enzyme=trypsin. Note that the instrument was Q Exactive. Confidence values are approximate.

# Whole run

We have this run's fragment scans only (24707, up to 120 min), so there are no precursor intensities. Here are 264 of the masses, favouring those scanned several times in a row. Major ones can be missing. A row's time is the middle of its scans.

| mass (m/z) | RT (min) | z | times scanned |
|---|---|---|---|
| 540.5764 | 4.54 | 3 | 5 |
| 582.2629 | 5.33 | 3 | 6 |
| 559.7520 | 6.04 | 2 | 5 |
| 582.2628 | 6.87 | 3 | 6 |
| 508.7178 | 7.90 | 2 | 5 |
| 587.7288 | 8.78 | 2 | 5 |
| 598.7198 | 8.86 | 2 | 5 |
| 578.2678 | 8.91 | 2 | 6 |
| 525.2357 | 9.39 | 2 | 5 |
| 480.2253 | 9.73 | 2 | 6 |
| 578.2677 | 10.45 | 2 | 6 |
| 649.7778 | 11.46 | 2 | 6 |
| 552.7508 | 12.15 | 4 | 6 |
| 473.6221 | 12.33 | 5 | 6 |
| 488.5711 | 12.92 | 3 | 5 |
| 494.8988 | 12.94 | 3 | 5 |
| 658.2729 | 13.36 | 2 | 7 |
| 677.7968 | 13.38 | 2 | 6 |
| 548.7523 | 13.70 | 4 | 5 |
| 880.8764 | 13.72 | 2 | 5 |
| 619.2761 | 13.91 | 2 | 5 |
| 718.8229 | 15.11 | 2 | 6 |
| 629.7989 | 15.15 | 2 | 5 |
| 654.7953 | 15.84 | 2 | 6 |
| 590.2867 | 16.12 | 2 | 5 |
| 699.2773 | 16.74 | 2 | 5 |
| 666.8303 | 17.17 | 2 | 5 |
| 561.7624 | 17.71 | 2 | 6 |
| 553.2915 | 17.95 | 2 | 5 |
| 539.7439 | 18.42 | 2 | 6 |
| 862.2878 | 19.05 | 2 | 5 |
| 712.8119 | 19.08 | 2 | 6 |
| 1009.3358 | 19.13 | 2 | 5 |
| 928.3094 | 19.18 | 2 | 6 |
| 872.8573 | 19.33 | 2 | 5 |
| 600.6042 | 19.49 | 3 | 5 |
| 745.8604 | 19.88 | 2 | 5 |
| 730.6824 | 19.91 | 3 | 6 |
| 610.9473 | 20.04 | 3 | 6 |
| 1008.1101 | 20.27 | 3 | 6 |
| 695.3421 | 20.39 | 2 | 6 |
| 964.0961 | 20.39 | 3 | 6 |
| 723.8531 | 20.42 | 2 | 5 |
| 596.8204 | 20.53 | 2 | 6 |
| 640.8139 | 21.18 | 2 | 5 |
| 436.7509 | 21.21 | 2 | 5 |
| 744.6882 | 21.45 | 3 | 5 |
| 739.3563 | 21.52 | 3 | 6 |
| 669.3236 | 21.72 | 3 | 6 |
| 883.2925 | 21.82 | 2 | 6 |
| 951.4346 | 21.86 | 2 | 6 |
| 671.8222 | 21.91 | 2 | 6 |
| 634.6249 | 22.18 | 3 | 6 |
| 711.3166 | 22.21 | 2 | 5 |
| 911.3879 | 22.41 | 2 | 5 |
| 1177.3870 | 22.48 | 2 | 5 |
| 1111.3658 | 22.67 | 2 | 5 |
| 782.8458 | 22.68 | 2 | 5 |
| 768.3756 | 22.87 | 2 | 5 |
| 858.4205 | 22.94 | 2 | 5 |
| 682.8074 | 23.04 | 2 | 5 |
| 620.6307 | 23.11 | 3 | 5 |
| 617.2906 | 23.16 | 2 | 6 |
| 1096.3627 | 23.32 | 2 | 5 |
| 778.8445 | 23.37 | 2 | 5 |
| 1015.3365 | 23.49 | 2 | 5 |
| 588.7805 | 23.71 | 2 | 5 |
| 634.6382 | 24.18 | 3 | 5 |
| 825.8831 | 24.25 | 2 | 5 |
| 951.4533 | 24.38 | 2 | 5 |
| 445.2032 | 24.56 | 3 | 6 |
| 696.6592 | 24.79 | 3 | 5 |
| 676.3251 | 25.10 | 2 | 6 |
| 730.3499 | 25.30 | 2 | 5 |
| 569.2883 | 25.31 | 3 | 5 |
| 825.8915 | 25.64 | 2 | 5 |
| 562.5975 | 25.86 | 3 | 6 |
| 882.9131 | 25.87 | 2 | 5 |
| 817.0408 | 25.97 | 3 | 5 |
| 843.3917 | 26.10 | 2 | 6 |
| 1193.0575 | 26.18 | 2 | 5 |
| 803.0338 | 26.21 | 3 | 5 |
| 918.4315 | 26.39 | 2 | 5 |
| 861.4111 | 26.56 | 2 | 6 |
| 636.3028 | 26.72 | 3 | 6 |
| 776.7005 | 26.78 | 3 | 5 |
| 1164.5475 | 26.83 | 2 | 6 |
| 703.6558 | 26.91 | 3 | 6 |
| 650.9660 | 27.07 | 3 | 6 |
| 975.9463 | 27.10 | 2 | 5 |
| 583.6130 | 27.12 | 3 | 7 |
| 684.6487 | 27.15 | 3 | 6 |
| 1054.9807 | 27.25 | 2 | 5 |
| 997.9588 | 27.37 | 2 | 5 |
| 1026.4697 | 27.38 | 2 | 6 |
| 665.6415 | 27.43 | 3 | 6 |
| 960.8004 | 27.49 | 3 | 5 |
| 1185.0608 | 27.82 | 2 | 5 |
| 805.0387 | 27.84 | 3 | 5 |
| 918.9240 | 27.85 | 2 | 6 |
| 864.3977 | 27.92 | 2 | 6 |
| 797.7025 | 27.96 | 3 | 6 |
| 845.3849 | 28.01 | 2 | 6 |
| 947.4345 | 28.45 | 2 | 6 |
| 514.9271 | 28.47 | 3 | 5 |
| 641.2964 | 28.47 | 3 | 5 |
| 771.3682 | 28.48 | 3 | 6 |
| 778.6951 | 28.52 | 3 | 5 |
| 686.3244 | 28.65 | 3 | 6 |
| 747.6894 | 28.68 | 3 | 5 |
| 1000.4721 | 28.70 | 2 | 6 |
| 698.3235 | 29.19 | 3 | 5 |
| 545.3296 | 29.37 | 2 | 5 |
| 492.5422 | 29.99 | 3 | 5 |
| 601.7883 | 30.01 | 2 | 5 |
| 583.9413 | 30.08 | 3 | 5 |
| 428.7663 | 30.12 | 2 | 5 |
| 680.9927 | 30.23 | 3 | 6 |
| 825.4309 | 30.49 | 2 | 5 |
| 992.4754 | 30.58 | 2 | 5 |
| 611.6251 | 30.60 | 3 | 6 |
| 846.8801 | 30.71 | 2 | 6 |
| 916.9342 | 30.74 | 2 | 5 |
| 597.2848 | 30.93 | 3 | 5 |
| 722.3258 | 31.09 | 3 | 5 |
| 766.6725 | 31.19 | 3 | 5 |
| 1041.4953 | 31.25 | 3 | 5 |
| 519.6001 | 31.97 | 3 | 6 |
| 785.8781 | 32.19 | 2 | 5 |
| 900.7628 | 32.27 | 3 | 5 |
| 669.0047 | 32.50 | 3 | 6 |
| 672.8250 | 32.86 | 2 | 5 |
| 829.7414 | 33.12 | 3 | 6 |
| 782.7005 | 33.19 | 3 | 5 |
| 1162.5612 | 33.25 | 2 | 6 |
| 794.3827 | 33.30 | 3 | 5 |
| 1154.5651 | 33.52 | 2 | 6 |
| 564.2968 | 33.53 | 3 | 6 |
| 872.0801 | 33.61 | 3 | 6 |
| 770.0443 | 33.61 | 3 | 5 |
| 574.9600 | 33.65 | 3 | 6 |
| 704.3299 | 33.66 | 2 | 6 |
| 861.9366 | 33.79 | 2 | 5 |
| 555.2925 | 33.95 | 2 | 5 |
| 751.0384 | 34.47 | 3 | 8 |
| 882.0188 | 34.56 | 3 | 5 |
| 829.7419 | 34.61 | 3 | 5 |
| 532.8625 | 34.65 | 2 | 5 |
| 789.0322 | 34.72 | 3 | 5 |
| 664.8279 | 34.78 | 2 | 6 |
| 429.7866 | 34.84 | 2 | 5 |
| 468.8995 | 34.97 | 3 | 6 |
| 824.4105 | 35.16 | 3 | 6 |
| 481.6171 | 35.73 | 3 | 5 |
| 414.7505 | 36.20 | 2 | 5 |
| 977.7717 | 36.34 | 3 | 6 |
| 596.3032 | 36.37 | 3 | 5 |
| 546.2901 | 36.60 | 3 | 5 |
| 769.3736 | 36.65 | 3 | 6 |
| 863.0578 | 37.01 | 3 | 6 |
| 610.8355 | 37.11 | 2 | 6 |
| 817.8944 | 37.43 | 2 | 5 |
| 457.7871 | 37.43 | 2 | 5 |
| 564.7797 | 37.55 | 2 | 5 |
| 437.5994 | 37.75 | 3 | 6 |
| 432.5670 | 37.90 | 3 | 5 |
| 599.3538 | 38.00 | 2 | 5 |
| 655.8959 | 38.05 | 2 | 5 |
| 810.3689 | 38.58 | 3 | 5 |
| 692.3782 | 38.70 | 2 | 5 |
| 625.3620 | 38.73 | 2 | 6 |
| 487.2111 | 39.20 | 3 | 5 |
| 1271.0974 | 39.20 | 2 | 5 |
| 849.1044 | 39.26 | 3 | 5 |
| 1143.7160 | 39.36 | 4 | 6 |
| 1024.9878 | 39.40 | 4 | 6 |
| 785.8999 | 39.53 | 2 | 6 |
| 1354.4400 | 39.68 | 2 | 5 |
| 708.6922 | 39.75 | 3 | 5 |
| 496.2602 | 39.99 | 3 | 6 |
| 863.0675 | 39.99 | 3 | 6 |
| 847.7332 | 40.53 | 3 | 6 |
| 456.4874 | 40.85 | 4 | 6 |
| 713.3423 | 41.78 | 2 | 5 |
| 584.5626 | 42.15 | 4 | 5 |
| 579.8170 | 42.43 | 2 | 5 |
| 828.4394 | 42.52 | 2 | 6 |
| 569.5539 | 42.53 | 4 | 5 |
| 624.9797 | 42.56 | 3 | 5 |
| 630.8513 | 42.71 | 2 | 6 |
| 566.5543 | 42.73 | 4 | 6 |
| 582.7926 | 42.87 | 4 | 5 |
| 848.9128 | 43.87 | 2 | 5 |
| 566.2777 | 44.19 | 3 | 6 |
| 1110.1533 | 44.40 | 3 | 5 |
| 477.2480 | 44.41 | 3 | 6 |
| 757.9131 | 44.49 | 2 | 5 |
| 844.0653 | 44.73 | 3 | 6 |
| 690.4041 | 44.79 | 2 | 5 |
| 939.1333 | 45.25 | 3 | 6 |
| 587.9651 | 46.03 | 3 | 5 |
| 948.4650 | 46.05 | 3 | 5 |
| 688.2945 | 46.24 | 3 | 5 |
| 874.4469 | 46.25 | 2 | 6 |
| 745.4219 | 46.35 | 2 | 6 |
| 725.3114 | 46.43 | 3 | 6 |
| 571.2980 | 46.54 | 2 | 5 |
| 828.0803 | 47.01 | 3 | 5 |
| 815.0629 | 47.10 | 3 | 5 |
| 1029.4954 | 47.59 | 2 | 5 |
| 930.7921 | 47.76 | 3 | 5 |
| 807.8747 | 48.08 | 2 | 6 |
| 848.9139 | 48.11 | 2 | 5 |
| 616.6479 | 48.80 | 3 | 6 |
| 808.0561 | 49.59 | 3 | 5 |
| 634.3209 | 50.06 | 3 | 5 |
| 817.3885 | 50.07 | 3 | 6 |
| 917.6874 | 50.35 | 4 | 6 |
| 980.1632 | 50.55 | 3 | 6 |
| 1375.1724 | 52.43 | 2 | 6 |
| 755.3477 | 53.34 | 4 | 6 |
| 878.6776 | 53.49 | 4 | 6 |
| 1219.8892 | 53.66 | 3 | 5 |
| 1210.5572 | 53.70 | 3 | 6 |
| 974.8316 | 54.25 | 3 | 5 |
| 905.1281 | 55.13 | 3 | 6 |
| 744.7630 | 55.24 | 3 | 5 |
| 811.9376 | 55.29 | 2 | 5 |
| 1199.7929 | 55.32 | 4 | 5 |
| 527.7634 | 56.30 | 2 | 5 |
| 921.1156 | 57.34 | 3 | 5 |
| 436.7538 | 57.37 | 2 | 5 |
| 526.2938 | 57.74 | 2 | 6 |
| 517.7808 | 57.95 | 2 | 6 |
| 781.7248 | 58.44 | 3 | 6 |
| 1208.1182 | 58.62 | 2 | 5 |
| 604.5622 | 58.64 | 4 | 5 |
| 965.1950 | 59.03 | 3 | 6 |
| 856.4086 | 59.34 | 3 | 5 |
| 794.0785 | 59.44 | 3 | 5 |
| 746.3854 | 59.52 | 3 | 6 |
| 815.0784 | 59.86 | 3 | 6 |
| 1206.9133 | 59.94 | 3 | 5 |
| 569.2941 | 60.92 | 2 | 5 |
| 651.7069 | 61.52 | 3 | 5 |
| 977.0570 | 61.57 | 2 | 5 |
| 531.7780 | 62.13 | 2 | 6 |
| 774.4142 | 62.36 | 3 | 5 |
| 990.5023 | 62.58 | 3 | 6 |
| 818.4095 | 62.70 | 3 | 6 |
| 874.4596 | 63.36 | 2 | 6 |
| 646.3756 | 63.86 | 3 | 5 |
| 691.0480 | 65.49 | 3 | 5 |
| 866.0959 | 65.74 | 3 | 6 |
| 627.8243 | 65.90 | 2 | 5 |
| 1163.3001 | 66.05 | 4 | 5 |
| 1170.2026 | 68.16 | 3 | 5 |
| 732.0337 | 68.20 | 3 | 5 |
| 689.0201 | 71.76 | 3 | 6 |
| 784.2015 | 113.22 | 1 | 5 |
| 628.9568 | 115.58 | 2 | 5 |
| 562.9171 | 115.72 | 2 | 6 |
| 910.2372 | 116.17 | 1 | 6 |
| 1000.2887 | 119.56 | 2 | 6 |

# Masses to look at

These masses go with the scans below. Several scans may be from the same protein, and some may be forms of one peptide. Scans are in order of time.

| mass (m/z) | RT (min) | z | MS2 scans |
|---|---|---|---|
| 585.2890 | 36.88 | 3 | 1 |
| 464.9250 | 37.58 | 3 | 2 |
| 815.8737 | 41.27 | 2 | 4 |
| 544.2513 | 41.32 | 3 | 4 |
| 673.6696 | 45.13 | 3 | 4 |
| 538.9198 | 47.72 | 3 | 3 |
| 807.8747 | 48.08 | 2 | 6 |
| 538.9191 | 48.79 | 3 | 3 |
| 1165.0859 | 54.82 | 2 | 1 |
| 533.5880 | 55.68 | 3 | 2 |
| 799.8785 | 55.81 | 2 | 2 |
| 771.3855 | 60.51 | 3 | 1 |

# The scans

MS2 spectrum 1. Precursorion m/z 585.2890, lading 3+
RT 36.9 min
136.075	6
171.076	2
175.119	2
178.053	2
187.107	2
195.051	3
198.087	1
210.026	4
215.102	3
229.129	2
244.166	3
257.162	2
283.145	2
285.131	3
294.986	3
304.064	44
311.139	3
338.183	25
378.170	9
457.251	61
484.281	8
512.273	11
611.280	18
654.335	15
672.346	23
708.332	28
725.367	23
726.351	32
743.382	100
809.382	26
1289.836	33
Labelled peaks: 175.119 is y1 +R, 457.251 is y5, 229.129 is y5++, 672.346 is y7 +NT, 743.382 is y8 +A, 215.102 is b2 +VD, 378.170 is b3 +Y, 654.335 is y7-H2O, 725.367 is y8-H2O, 726.351 is y8-NH3, 187.107 is a2, 283.145 is int(YF-CO), 311.139 is int(YF), 136.075 is immonium Y
Interpretation: VDYFVTNTAANTPGGAR [90%]

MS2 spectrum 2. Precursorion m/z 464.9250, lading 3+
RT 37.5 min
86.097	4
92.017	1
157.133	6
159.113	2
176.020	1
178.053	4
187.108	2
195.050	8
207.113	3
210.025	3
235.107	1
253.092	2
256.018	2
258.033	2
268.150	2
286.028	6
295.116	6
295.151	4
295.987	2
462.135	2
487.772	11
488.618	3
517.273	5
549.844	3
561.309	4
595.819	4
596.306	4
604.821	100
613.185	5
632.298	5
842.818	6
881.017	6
Labelled peaks: 517.273 is y5, 487.772 is y9++, 561.309 is y10++ +F, 604.821 is y11++ +S, 595.819 is y11-H2O++, 596.306 is y11-NH3++, 157.133 is a2, 207.113 is int(SF-CO), 235.107 is int(SF), 86.097 is immonium L/I
Interpretation: AISFSITRPASSR [60%]; alternatively AISFSLTRPASSR [30%]

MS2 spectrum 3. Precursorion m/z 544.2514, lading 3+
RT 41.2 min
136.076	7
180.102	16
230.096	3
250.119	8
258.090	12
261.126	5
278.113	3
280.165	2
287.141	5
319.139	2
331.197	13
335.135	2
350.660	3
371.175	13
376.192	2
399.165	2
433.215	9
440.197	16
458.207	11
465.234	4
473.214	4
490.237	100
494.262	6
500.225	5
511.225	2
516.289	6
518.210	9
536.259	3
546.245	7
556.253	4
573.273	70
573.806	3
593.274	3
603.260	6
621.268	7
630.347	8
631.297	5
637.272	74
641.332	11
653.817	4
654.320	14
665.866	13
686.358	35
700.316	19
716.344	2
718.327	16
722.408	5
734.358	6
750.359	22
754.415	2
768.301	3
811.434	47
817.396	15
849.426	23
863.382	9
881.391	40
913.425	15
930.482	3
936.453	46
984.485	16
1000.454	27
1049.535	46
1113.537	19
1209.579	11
Labelled peaks: 376.192 is y3 +SNR, 433.215 is y4 +G, 490.237 is y5 +G, 637.272 is y6 +M(ox), 319.139 is y6++, 750.359 is y7 +L, 913.425 is y8 +Y, 1000.454 is y9 +S, 1113.537 is y10 +L, 261.126 is b2 +LM(ox), 518.210 is b4 +PC(cam), 631.297 is b5 +L, 718.327 is b6 +S, 881.391 is b7 +Y, 473.214 is y5-NH3, 573.273 is y6-CH4SO, 287.141 is y6-CH4SO++, 686.358 is y7-CH4SO, 849.426 is y8-CH4SO, 936.453 is y9-CH4SO, 1049.535 is y10-CH4SO, 700.316 is b6-H2O, 817.396 is b7-CH4SO, 863.382 is b7-H2O, 930.482 is b8-CH4SO, 230.096 is int(PC(cam)-CO), 258.090 is int(PC(cam)), 371.175 is int(PC(cam)L), 458.207 is int(PC(cam)LS), 511.225 is int(SYLM(ox)), 621.268 is int(PC(cam)LSY), 734.358 is int(PC(cam)LSYL), 136.076 is immonium Y
Interpretation: LM(ox)PC(cam)LSYLM(ox)GGSNR [99%]

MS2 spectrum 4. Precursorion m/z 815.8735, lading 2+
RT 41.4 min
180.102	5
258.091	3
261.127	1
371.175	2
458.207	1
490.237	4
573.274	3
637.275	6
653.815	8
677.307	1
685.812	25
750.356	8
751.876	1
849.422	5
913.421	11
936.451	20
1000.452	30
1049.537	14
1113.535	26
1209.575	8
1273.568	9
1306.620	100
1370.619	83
The same neutral mass as scan 3, at another charge and at about the same time. Recurring here: that scan's b2, y5, y6, y7, y8, y9 and y10.
Labelled peaks: 490.237 is y5, 637.275 is y6 +M(ox), 750.356 is y7 +L, 913.421 is y8 +Y, 1000.452 is y9 +S, 1113.535 is y10 +L, 1273.568 is y11 +C(cam), 1370.619 is y12 +P, 685.812 is y12++, 261.127 is b2 +LM(ox), 573.274 is y6-CH4SO, 849.422 is y8-CH4SO, 936.451 is y9-CH4SO, 1049.537 is y10-CH4SO, 1209.575 is y11-CH4SO, 1306.620 is y12-CH4SO, 653.815 is y12-CH4SO++, 677.307 is y12-NH3++, 258.091 is int(PC(cam)), 371.175 is int(PC(cam)L), 458.207 is int(PC(cam)LS)
Interpretation: LM(ox)PC(cam)LSYLM(ox)GGSNR [99%]

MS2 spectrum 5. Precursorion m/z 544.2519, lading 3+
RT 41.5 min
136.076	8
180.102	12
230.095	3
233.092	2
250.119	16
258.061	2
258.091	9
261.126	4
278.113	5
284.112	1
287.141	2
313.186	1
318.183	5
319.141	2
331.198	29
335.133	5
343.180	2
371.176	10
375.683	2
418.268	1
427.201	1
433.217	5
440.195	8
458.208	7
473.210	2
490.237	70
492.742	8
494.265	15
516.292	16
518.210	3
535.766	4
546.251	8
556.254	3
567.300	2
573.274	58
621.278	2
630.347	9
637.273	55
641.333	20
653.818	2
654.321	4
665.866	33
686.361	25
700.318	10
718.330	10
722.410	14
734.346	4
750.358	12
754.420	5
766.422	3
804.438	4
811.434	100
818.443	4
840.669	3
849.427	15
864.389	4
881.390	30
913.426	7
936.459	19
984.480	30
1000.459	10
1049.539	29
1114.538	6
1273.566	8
Same neutral mass as scan 4, in a different charge state and at about the same time. Recurring here: scan 4's b2, y5, y6, y7, y8, y9 and y11.
Labelled peaks: 433.217 is y4, 490.237 is y5 +G, 637.273 is y6 +M(ox), 319.141 is y6++, 750.358 is y7 +L, 375.683 is y7++, 913.426 is y8 +Y, 1000.459 is y9 +S, 1273.566 is y11 +C(cam)L, 261.126 is b2 +LM(ox), 518.210 is b4 +PC(cam), 718.330 is b6 +LS, 881.390 is b7 +Y, 473.210 is y5-NH3, 573.274 is y6-CH4SO, 287.141 is y6-CH4SO++, 686.361 is y7-CH4SO, 849.427 is y8-CH4SO, 936.459 is y9-CH4SO, 1049.539 is y10-CH4SO, 567.300 is b5-CH4SO, 700.318 is b6-H2O, 371.176 is int(PC(cam)L), 458.208 is int(PC(cam)LS), 136.076 is immonium Y
Interpretation: LM(ox)PC(cam)LSYLM(ox)GGSNR [99%]

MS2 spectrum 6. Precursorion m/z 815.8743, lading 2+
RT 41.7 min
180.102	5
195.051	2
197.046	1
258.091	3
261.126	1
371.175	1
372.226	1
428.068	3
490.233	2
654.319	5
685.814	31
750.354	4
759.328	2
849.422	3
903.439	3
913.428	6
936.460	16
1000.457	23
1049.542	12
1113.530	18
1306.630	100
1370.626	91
Same neutral mass as scan 5, in a different charge state and at about the same time. The peaks in common include scan 5's b2, y5, y7, y8 and y9.
Labelled peaks: 490.233 is y5, 750.354 is y7 +LM(ox), 913.428 is y8 +Y, 1000.457 is y9 +S, 1113.530 is y10 +L, 1370.626 is y12 +PC(cam), 685.814 is y12++, 759.328 is y13++ +M(ox), 261.126 is b2 +LM(ox), 849.422 is y8-CH4SO, 1049.542 is y10-CH4SO, 258.091 is int(PC(cam)), 371.175 is int(PC(cam)L)
Interpretation: LM(ox)PC(cam)LSYLM(ox)GGSNR [99%]

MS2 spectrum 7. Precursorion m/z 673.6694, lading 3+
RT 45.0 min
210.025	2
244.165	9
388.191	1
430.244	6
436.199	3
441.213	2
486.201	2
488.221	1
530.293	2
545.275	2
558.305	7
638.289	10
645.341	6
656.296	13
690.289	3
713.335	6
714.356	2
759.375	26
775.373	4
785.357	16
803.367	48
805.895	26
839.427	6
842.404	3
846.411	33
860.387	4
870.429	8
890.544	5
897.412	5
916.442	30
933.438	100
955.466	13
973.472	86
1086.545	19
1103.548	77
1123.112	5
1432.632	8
Labelled peaks: 244.165 is y2 +PK, 430.244 is y3 +W, 558.305 is y5 +GA, 645.341 is y6 +S, 759.375 is y7 +N, 846.411 is y8 +S, 933.438 is y9 +S, 1103.548 is y11 +GL, 441.213 is b4, 656.296 is b6 +SQ, 803.367 is b7 +F, 916.442 is b8 +L, 973.472 is b9 +G, 1086.545 is b10 +L, 638.289 is b6-H2O, 785.357 is b7-H2O, 955.466 is b9-H2O, 775.373 is a7
Interpretation: TTHTSQFLGLSSNSGAWPK [99%]

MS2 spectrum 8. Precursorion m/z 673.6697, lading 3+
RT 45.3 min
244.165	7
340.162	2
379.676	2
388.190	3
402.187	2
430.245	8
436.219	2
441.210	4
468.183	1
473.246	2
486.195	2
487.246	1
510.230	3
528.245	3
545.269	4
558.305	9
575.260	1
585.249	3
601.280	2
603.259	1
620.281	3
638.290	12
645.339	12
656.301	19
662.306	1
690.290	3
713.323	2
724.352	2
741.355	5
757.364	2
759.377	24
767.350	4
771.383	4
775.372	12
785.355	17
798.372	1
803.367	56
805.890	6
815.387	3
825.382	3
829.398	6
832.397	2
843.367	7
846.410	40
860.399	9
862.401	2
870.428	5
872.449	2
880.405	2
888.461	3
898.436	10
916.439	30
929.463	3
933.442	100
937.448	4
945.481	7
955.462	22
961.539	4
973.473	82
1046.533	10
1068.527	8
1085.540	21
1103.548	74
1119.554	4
The same precursor as scan 7 and at about the same time. The peaks in common include that scan's y2, y3, y5, y6, y7, y8, y9 and y11.
Labelled peaks: 244.165 is y2 +PK, 430.245 is y3 +W, 558.305 is y5 +GA, 645.339 is y6 +S, 759.377 is y7 +N, 846.410 is y8 +S, 933.442 is y9 +S, 1046.533 is y10 +L, 1103.548 is y11 +G, 340.162 is b3 +TTH, 441.210 is b4 +T, 528.245 is b5 +S, 656.301 is b6 +Q, 803.367 is b7 +F, 402.187 is b7++, 973.473 is b9 +LG, 487.246 is b9++, 1085.540 is y11-H2O, 510.230 is b5-H2O, 638.290 is b6-H2O, 785.355 is b7-H2O, 898.436 is b8-H2O, 955.462 is b9-H2O, 775.372 is a7, 945.481 is a9
Interpretation: TTHTSQFLGLSSNSGAWPK [99%]

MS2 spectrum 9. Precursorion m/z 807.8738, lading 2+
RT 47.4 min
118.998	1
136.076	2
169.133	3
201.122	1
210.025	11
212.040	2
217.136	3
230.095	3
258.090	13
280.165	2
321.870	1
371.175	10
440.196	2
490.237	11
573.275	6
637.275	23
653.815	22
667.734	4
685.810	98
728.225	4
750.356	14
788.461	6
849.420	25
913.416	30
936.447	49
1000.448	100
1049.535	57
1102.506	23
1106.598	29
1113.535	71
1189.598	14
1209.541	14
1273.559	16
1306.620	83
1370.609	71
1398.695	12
Compared with scan 3, the neutral mass is about 16.00 Da lighter. The peaks in common include that scan's y5, y6, y7, y8, y9 and y10.
Labelled peaks: 490.237 is y5, 637.275 is y6 +M(ox), 750.356 is y7 +L, 913.416 is y8 +Y, 1000.448 is y9 +S, 1113.535 is y10 +L, 1273.559 is y11 +C(cam), 1370.609 is y12 +P, 685.810 is y12++, 573.275 is y6-CH4SO, 849.420 is y8-CH4SO, 936.447 is y9-CH4SO, 1049.535 is y10-CH4SO, 1306.620 is y12-CH4SO, 653.815 is y12-CH4SO++, 217.136 is a2, 201.122 is int(LS), 230.095 is int(PC(cam)-CO), 258.090 is int(PC(cam)), 371.175 is int(PC(cam)L), 136.076 is immonium Y
Interpretation: LMPC(cam)LSYLM(ox)GGSNR [99%]

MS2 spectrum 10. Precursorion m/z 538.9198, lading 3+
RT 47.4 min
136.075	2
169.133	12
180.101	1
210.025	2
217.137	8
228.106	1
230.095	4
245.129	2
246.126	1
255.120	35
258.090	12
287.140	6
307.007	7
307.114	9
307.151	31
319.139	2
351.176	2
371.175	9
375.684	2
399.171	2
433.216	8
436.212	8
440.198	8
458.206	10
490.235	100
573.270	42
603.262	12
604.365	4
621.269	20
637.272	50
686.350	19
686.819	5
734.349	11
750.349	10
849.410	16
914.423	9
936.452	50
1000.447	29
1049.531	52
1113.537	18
Same neutral mass as scan 9, in a different charge state and at about the same time. Shared peaks include scan 9's y5, y6, y7, y9 and y10.
Labelled peaks: 433.216 is y4, 490.235 is y5 +G, 637.272 is y6 +M(ox), 319.139 is y6++, 750.349 is y7 +L, 375.684 is y7++, 1000.447 is y9 +SY, 1113.537 is y10 +L, 245.129 is b2 +LM, 573.270 is y6-CH4SO, 287.140 is y6-CH4SO++, 936.452 is y9-CH4SO, 1049.531 is y10-CH4SO, 217.137 is a2, 371.175 is int(PC(cam)L), 458.206 is int(PC(cam)LS), 621.269 is int(PC(cam)LSY), 734.349 is int(PC(cam)LSYL), 136.075 is immonium Y
Interpretation: LMPC(cam)LSYLM(ox)GGSNR [99%]

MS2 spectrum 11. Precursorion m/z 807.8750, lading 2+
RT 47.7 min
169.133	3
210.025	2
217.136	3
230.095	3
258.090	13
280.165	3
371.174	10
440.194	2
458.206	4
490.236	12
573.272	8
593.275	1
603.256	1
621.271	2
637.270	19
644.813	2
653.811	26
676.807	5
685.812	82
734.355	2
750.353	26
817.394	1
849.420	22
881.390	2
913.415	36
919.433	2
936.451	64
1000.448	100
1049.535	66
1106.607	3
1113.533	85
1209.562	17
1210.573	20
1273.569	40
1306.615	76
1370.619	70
The same neutral mass as scan 10, in a different charge state and at about the same time. Recurring here: scan 10's y5, y6, y7, y9 and y10.
Labelled peaks: 490.236 is y5, 637.270 is y6 +M(ox), 750.353 is y7 +L, 913.415 is y8 +Y, 1000.448 is y9 +S, 1113.533 is y10 +L, 1273.569 is y11 +C(cam), 1370.619 is y12 +P, 685.812 is y12++, 573.272 is y6-CH4SO, 849.420 is y8-CH4SO, 936.451 is y9-CH4SO, 1049.535 is y10-CH4SO, 1209.562 is y11-CH4SO, 1306.615 is y12-CH4SO, 653.811 is y12-CH4SO++, 676.807 is y12-H2O++, 217.136 is a2, 230.095 is int(PC(cam)-CO), 258.090 is int(PC(cam)), 371.174 is int(PC(cam)L), 458.206 is int(PC(cam)LS), 621.271 is int(PC(cam)LSY), 734.355 is int(PC(cam)LSYL), 1210.573 is y11-CH4SO 13C
Interpretation: LMPC(cam)LSYLM(ox)GGSNR [99%]

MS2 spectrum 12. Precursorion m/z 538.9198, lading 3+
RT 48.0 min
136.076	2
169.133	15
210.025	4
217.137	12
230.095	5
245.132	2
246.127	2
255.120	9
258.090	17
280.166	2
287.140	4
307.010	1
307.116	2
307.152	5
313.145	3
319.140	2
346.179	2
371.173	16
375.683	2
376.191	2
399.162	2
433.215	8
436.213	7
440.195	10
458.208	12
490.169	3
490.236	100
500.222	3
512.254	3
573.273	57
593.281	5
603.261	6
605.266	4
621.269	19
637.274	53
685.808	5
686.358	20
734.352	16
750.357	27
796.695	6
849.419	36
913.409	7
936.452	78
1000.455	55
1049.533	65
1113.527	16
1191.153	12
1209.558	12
Same precursor as scan 10. Recurring here: scan 10's y4, y5, y6, y6++, y7, y7++, y9 and y10.
Labelled peaks: 376.191 is y3 +SNR, 433.215 is y4 +G, 490.236 is y5 +G, 637.274 is y6 +M(ox), 319.140 is y6++, 750.357 is y7 +L, 375.683 is y7++, 913.409 is y8 +Y, 1000.455 is y9 +S, 1113.527 is y10 +L, 685.808 is y12++ +PC(cam), 245.132 is b2 +LM, 573.273 is y6-CH4SO, 287.140 is y6-CH4SO++, 686.358 is y7-CH4SO, 849.419 is y8-CH4SO, 936.452 is y9-CH4SO, 1049.533 is y10-CH4SO, 217.137 is a2, 371.173 is int(PC(cam)L), 458.208 is int(PC(cam)LS), 621.269 is int(PC(cam)LSY), 734.352 is int(PC(cam)LSYL), 136.076 is immonium Y
Interpretation: LMPC(cam)LSYLM(ox)GGSNR [99%]

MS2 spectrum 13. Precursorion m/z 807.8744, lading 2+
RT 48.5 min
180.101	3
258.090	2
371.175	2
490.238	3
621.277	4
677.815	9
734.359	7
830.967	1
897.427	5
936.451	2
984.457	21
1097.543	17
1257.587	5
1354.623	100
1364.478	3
Relative to scan 3, this peptide measures about 16.00 Da lighter. Recurring here: scan 3's y5. Moved by the same mass: scan 3's y6 to 621.277, y7 to 734.359, y8 to 897.427, y9 to 984.457, y10 to 1097.543.
Labelled peaks: 490.238 is y5, 621.277 is y6 +M, 734.359 is y7 +L, 897.427 is y8 +Y, 984.457 is y9 +S, 1097.543 is y10 +L, 1257.587 is y11 +C(cam), 1354.623 is y12 +P, 677.815 is y12++, 258.090 is int(PC(cam)), 371.175 is int(PC(cam)L)
Interpretation: LM(ox)PC(cam)LSYLMGGSNR [99%]

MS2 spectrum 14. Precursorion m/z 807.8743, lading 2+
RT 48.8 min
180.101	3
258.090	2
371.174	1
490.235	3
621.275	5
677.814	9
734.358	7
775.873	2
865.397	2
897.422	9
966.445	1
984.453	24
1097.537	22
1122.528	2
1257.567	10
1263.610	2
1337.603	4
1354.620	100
The same precursor as scan 13 and at about the same time. The peaks in common include scan 13's y6, y7, y8, y9, y10, y11, y12 and y12++.
Labelled peaks: 490.235 is y5, 621.275 is y6 +M, 734.358 is y7 +L, 897.422 is y8 +Y, 984.453 is y9 +S, 1097.537 is y10 +L, 1257.567 is y11 +C(cam), 1354.620 is y12 +P, 677.814 is y12++, 966.445 is y9-H2O, 1337.603 is y12-NH3, 775.873 is parent-CH4SO++, 258.090 is int(PC(cam)), 371.174 is int(PC(cam)L)
Interpretation: LM(ox)PC(cam)LSYLMGGSNR [99%]

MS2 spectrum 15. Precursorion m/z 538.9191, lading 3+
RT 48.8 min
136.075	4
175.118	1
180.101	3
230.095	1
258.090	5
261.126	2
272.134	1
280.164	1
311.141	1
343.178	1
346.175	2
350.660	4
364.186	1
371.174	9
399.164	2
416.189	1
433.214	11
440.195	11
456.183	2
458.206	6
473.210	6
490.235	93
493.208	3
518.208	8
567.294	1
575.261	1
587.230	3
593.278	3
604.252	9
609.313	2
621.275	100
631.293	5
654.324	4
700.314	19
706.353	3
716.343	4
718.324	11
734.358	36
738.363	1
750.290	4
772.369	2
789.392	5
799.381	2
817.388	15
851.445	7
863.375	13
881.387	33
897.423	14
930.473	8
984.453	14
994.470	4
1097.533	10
The same neutral mass as scan 13, at another charge and at about the same time. The peaks in common include scan 13's y5, y6, y7, y8, y9 and y10.
Labelled peaks: 175.118 is y1 +R, 433.214 is y4 +GSN, 490.235 is y5 +G, 621.275 is y6 +M, 311.141 is y6++, 734.358 is y7 +L, 897.423 is y8 +Y, 984.453 is y9 +S, 1097.533 is y10 +L, 261.126 is b2 +LM(ox), 518.208 is b4 +PC(cam), 631.293 is b5 +L, 718.324 is b6 +S, 881.387 is b7 +Y, 994.470 is b8 +L, 272.134 is y2-NH3, 416.189 is y4-NH3, 473.210 is y5-NH3, 604.252 is y6-NH3, 716.343 is y7-H2O, 567.294 is b5-CH4SO, 654.324 is b6-CH4SO, 700.314 is b6-H2O, 817.388 is b7-CH4SO, 863.375 is b7-H2O, 930.473 is b8-CH4SO, 230.095 is int(PC(cam)-CO), 258.090 is int(PC(cam)), 346.175 is int(LSY-H2O), 364.186 is int(LSY), 371.174 is int(PC(cam)L), 458.206 is int(PC(cam)LS), 136.075 is immonium Y
Interpretation: LM(ox)PC(cam)LSYLMGGSNR [99%]

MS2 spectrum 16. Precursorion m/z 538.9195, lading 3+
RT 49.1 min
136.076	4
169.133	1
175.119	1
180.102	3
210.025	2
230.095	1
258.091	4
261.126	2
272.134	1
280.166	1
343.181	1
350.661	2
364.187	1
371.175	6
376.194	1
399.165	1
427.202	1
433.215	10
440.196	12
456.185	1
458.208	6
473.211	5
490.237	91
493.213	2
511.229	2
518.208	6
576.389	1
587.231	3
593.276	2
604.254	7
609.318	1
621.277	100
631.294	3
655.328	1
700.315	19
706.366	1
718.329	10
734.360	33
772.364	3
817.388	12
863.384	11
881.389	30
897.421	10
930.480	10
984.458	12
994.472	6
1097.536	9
The same precursor as scan 12. A modification may sit on another residue here, which would move the fragments between the two sites. Recurring here: scan 12's y3, y4 and y5.
Labelled peaks: 175.119 is y1 +R, 376.194 is y3 +SN, 433.215 is y4 +G, 490.237 is y5 +G, 621.277 is y6 +M, 734.360 is y7 +L, 897.421 is y8 +Y, 984.458 is y9 +S, 1097.536 is y10 +L, 261.126 is b2 +LM(ox), 518.208 is b4 +PC(cam), 631.294 is b5 +L, 718.329 is b6 +S, 881.389 is b7 +Y, 994.472 is b8 +L, 272.134 is y2-NH3, 473.211 is y5-NH3, 604.254 is y6-NH3, 700.315 is b6-H2O, 817.388 is b7-CH4SO, 863.384 is b7-H2O, 930.480 is b8-CH4SO, 230.095 is int(PC(cam)-CO), 258.091 is int(PC(cam)), 364.187 is int(LSY), 371.175 is int(PC(cam)L), 458.208 is int(PC(cam)LS), 136.076 is immonium Y
Interpretation: LM(ox)PC(cam)LSYLMGGSNR [99%]

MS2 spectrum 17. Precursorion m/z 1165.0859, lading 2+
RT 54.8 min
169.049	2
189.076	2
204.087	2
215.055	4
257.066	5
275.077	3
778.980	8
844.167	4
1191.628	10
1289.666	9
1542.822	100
Labelled peaks: 1289.666 is y12, 1542.822 is y15 +PGV
Interpretation: QAVEAQC(cam)PGVVSC(cam)ADILAIATR [60%]; alternatively something else [40%]

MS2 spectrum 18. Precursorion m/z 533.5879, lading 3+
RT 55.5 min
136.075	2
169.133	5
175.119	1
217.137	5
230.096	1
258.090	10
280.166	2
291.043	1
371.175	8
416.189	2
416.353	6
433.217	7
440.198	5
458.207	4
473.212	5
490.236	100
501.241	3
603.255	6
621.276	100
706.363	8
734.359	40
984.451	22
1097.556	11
Relative to scan 9, the neutral mass is about 15.99 Da lighter. Recurring here: that scan's y5. Moved by the same mass: scan 9's y6 to 621.276, y7 to 734.359, y9 to 984.451.
Labelled peaks: 175.119 is y1 +R, 433.217 is y4 +GSN, 490.236 is y5 +G, 621.276 is y6 +M, 734.359 is y7 +L, 984.451 is y9 +SY, 416.189 is y4-NH3, 473.212 is y5-NH3, 217.137 is a2, 230.096 is int(PC(cam)-CO), 258.090 is int(PC(cam)), 371.175 is int(PC(cam)L), 458.207 is int(PC(cam)LS), 136.075 is immonium Y
Interpretation: LMPC(cam)LSYLMGGSNR [99%]

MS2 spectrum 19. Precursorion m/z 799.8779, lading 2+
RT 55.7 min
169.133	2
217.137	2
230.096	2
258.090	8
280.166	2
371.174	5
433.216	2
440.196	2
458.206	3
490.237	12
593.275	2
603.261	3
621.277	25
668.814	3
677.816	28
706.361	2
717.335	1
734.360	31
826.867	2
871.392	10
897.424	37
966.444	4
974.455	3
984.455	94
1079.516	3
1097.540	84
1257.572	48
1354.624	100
The same neutral mass as scan 18, in a different charge state and at about the same time. Recurring here: that scan's y4, y5, y6, y7 and y9.
Labelled peaks: 433.216 is y4, 490.237 is y5 +G, 621.277 is y6 +M, 734.360 is y7 +L, 897.424 is y8 +Y, 984.455 is y9 +S, 1097.540 is y10 +L, 1257.572 is y11 +C(cam), 1354.624 is y12 +P, 677.816 is y12++, 603.261 is y6-H2O, 717.335 is y7-NH3, 966.444 is y9-H2O, 668.814 is y12-H2O++, 217.137 is a2, 230.096 is int(PC(cam)-CO), 258.090 is int(PC(cam)), 371.174 is int(PC(cam)L), 458.206 is int(PC(cam)LS)
Interpretation: LMPC(cam)LSYLMGGSNR [99%]

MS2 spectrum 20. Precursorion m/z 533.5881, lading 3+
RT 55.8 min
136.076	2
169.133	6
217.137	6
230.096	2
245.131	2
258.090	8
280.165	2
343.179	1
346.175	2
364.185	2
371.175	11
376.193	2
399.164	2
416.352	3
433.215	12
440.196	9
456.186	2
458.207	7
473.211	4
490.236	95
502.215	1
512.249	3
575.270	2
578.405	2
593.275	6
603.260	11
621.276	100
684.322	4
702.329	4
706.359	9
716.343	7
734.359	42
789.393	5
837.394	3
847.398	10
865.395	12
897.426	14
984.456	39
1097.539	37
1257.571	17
Same precursor as scan 18 and at about the same time. Shared peaks include scan 18's y4, y5, y6, y7 and y9.
Labelled peaks: 376.193 is y3 +SNR, 433.215 is y4 +G, 490.236 is y5 +G, 621.276 is y6 +M, 734.359 is y7 +L, 897.426 is y8 +Y, 984.456 is y9 +S, 1097.539 is y10 +L, 1257.571 is y11 +C(cam), 245.131 is b2 +LM, 502.215 is b4 +PC(cam), 702.329 is b6 +LS, 865.395 is b7 +Y, 473.211 is y5-NH3, 603.260 is y6-H2O, 716.343 is y7-H2O, 684.322 is b6-H2O, 217.137 is a2, 837.394 is a7, 230.096 is int(PC(cam)-CO), 258.090 is int(PC(cam)), 346.175 is int(LSY-H2O), 364.185 is int(LSY), 371.175 is int(PC(cam)L), 458.207 is int(PC(cam)LS), 136.076 is immonium Y
Interpretation: LMPC(cam)LSYLMGGSNR [99%]

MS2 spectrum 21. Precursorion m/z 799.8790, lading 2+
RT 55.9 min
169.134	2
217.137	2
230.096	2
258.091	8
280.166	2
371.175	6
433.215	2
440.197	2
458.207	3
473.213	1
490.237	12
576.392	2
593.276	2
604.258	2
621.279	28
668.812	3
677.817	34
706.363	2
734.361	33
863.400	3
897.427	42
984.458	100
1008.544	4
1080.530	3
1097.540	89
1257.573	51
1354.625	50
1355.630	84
The same neutral mass as scan 20, at another charge and at about the same time. Shared peaks include scan 20's y4, y5, y6, y7, y8, y9, y10 and y11.
Labelled peaks: 433.215 is y4, 490.237 is y5 +G, 621.279 is y6 +M, 734.361 is y7 +L, 897.427 is y8 +Y, 984.458 is y9 +S, 1097.540 is y10 +L, 1257.573 is y11 +C(cam), 1354.625 is y12 +P, 677.817 is y12++, 473.213 is y5-NH3, 668.812 is y12-H2O++, 217.137 is a2, 230.096 is int(PC(cam)-CO), 258.091 is int(PC(cam)), 371.175 is int(PC(cam)L), 458.207 is int(PC(cam)LS)
Interpretation: LMPC(cam)LSYLMGGSNR [99%]

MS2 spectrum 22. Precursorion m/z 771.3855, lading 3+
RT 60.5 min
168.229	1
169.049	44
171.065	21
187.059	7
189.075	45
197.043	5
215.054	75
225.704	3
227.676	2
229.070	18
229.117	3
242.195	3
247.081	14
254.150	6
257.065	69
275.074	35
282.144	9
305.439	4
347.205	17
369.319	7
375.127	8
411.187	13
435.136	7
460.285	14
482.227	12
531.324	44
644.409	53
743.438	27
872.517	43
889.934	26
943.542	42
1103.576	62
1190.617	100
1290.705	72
Labelled peaks: 347.205 is y3 +ATR, 460.285 is y4 +I, 531.324 is y5 +A, 644.409 is y6 +L, 872.517 is y8 +DI, 943.542 is y9 +A, 1103.576 is y10 +C(cam), 1190.617 is y11 +S, 282.144 is b3 +(pyro)-QAV, 411.187 is b4 +E, 482.227 is b5 +A, 254.150 is a3, 229.117 is int(VE)
Interpretation: (pyro)-QAVEAQC(cam)PGVVSC(cam)ADILAIATR [99%]

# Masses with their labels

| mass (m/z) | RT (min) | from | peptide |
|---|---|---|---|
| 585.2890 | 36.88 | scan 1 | VDYFVTNTAANTPGGAR |
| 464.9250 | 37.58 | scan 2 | AISFSITRPASSR (I or L uncertain) |
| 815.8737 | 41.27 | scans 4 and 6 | LM(ox)PC(cam)LSYLM(ox)GGSNR |
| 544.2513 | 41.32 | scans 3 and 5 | LM(ox)PC(cam)LSYLM(ox)GGSNR |
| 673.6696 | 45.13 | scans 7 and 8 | TTHTSQFLGLSSNSGAWPK |
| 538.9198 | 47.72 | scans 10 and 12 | LMPC(cam)LSYLM(ox)GGSNR |
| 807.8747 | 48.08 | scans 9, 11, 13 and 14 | LM(ox)PC(cam)LSYLMGGSNR |
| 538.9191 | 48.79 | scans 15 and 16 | LM(ox)PC(cam)LSYLMGGSNR |
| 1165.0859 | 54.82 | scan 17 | QAVEAQC(cam)PGVVSC(cam)ADILAIATR (uncertain) |
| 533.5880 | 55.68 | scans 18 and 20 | LMPC(cam)LSYLMGGSNR |
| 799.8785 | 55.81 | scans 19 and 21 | LMPC(cam)LSYLMGGSNR |
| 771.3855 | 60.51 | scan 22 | (pyro)-QAVEAQC(cam)PGVVSC(cam)ADILAIATR |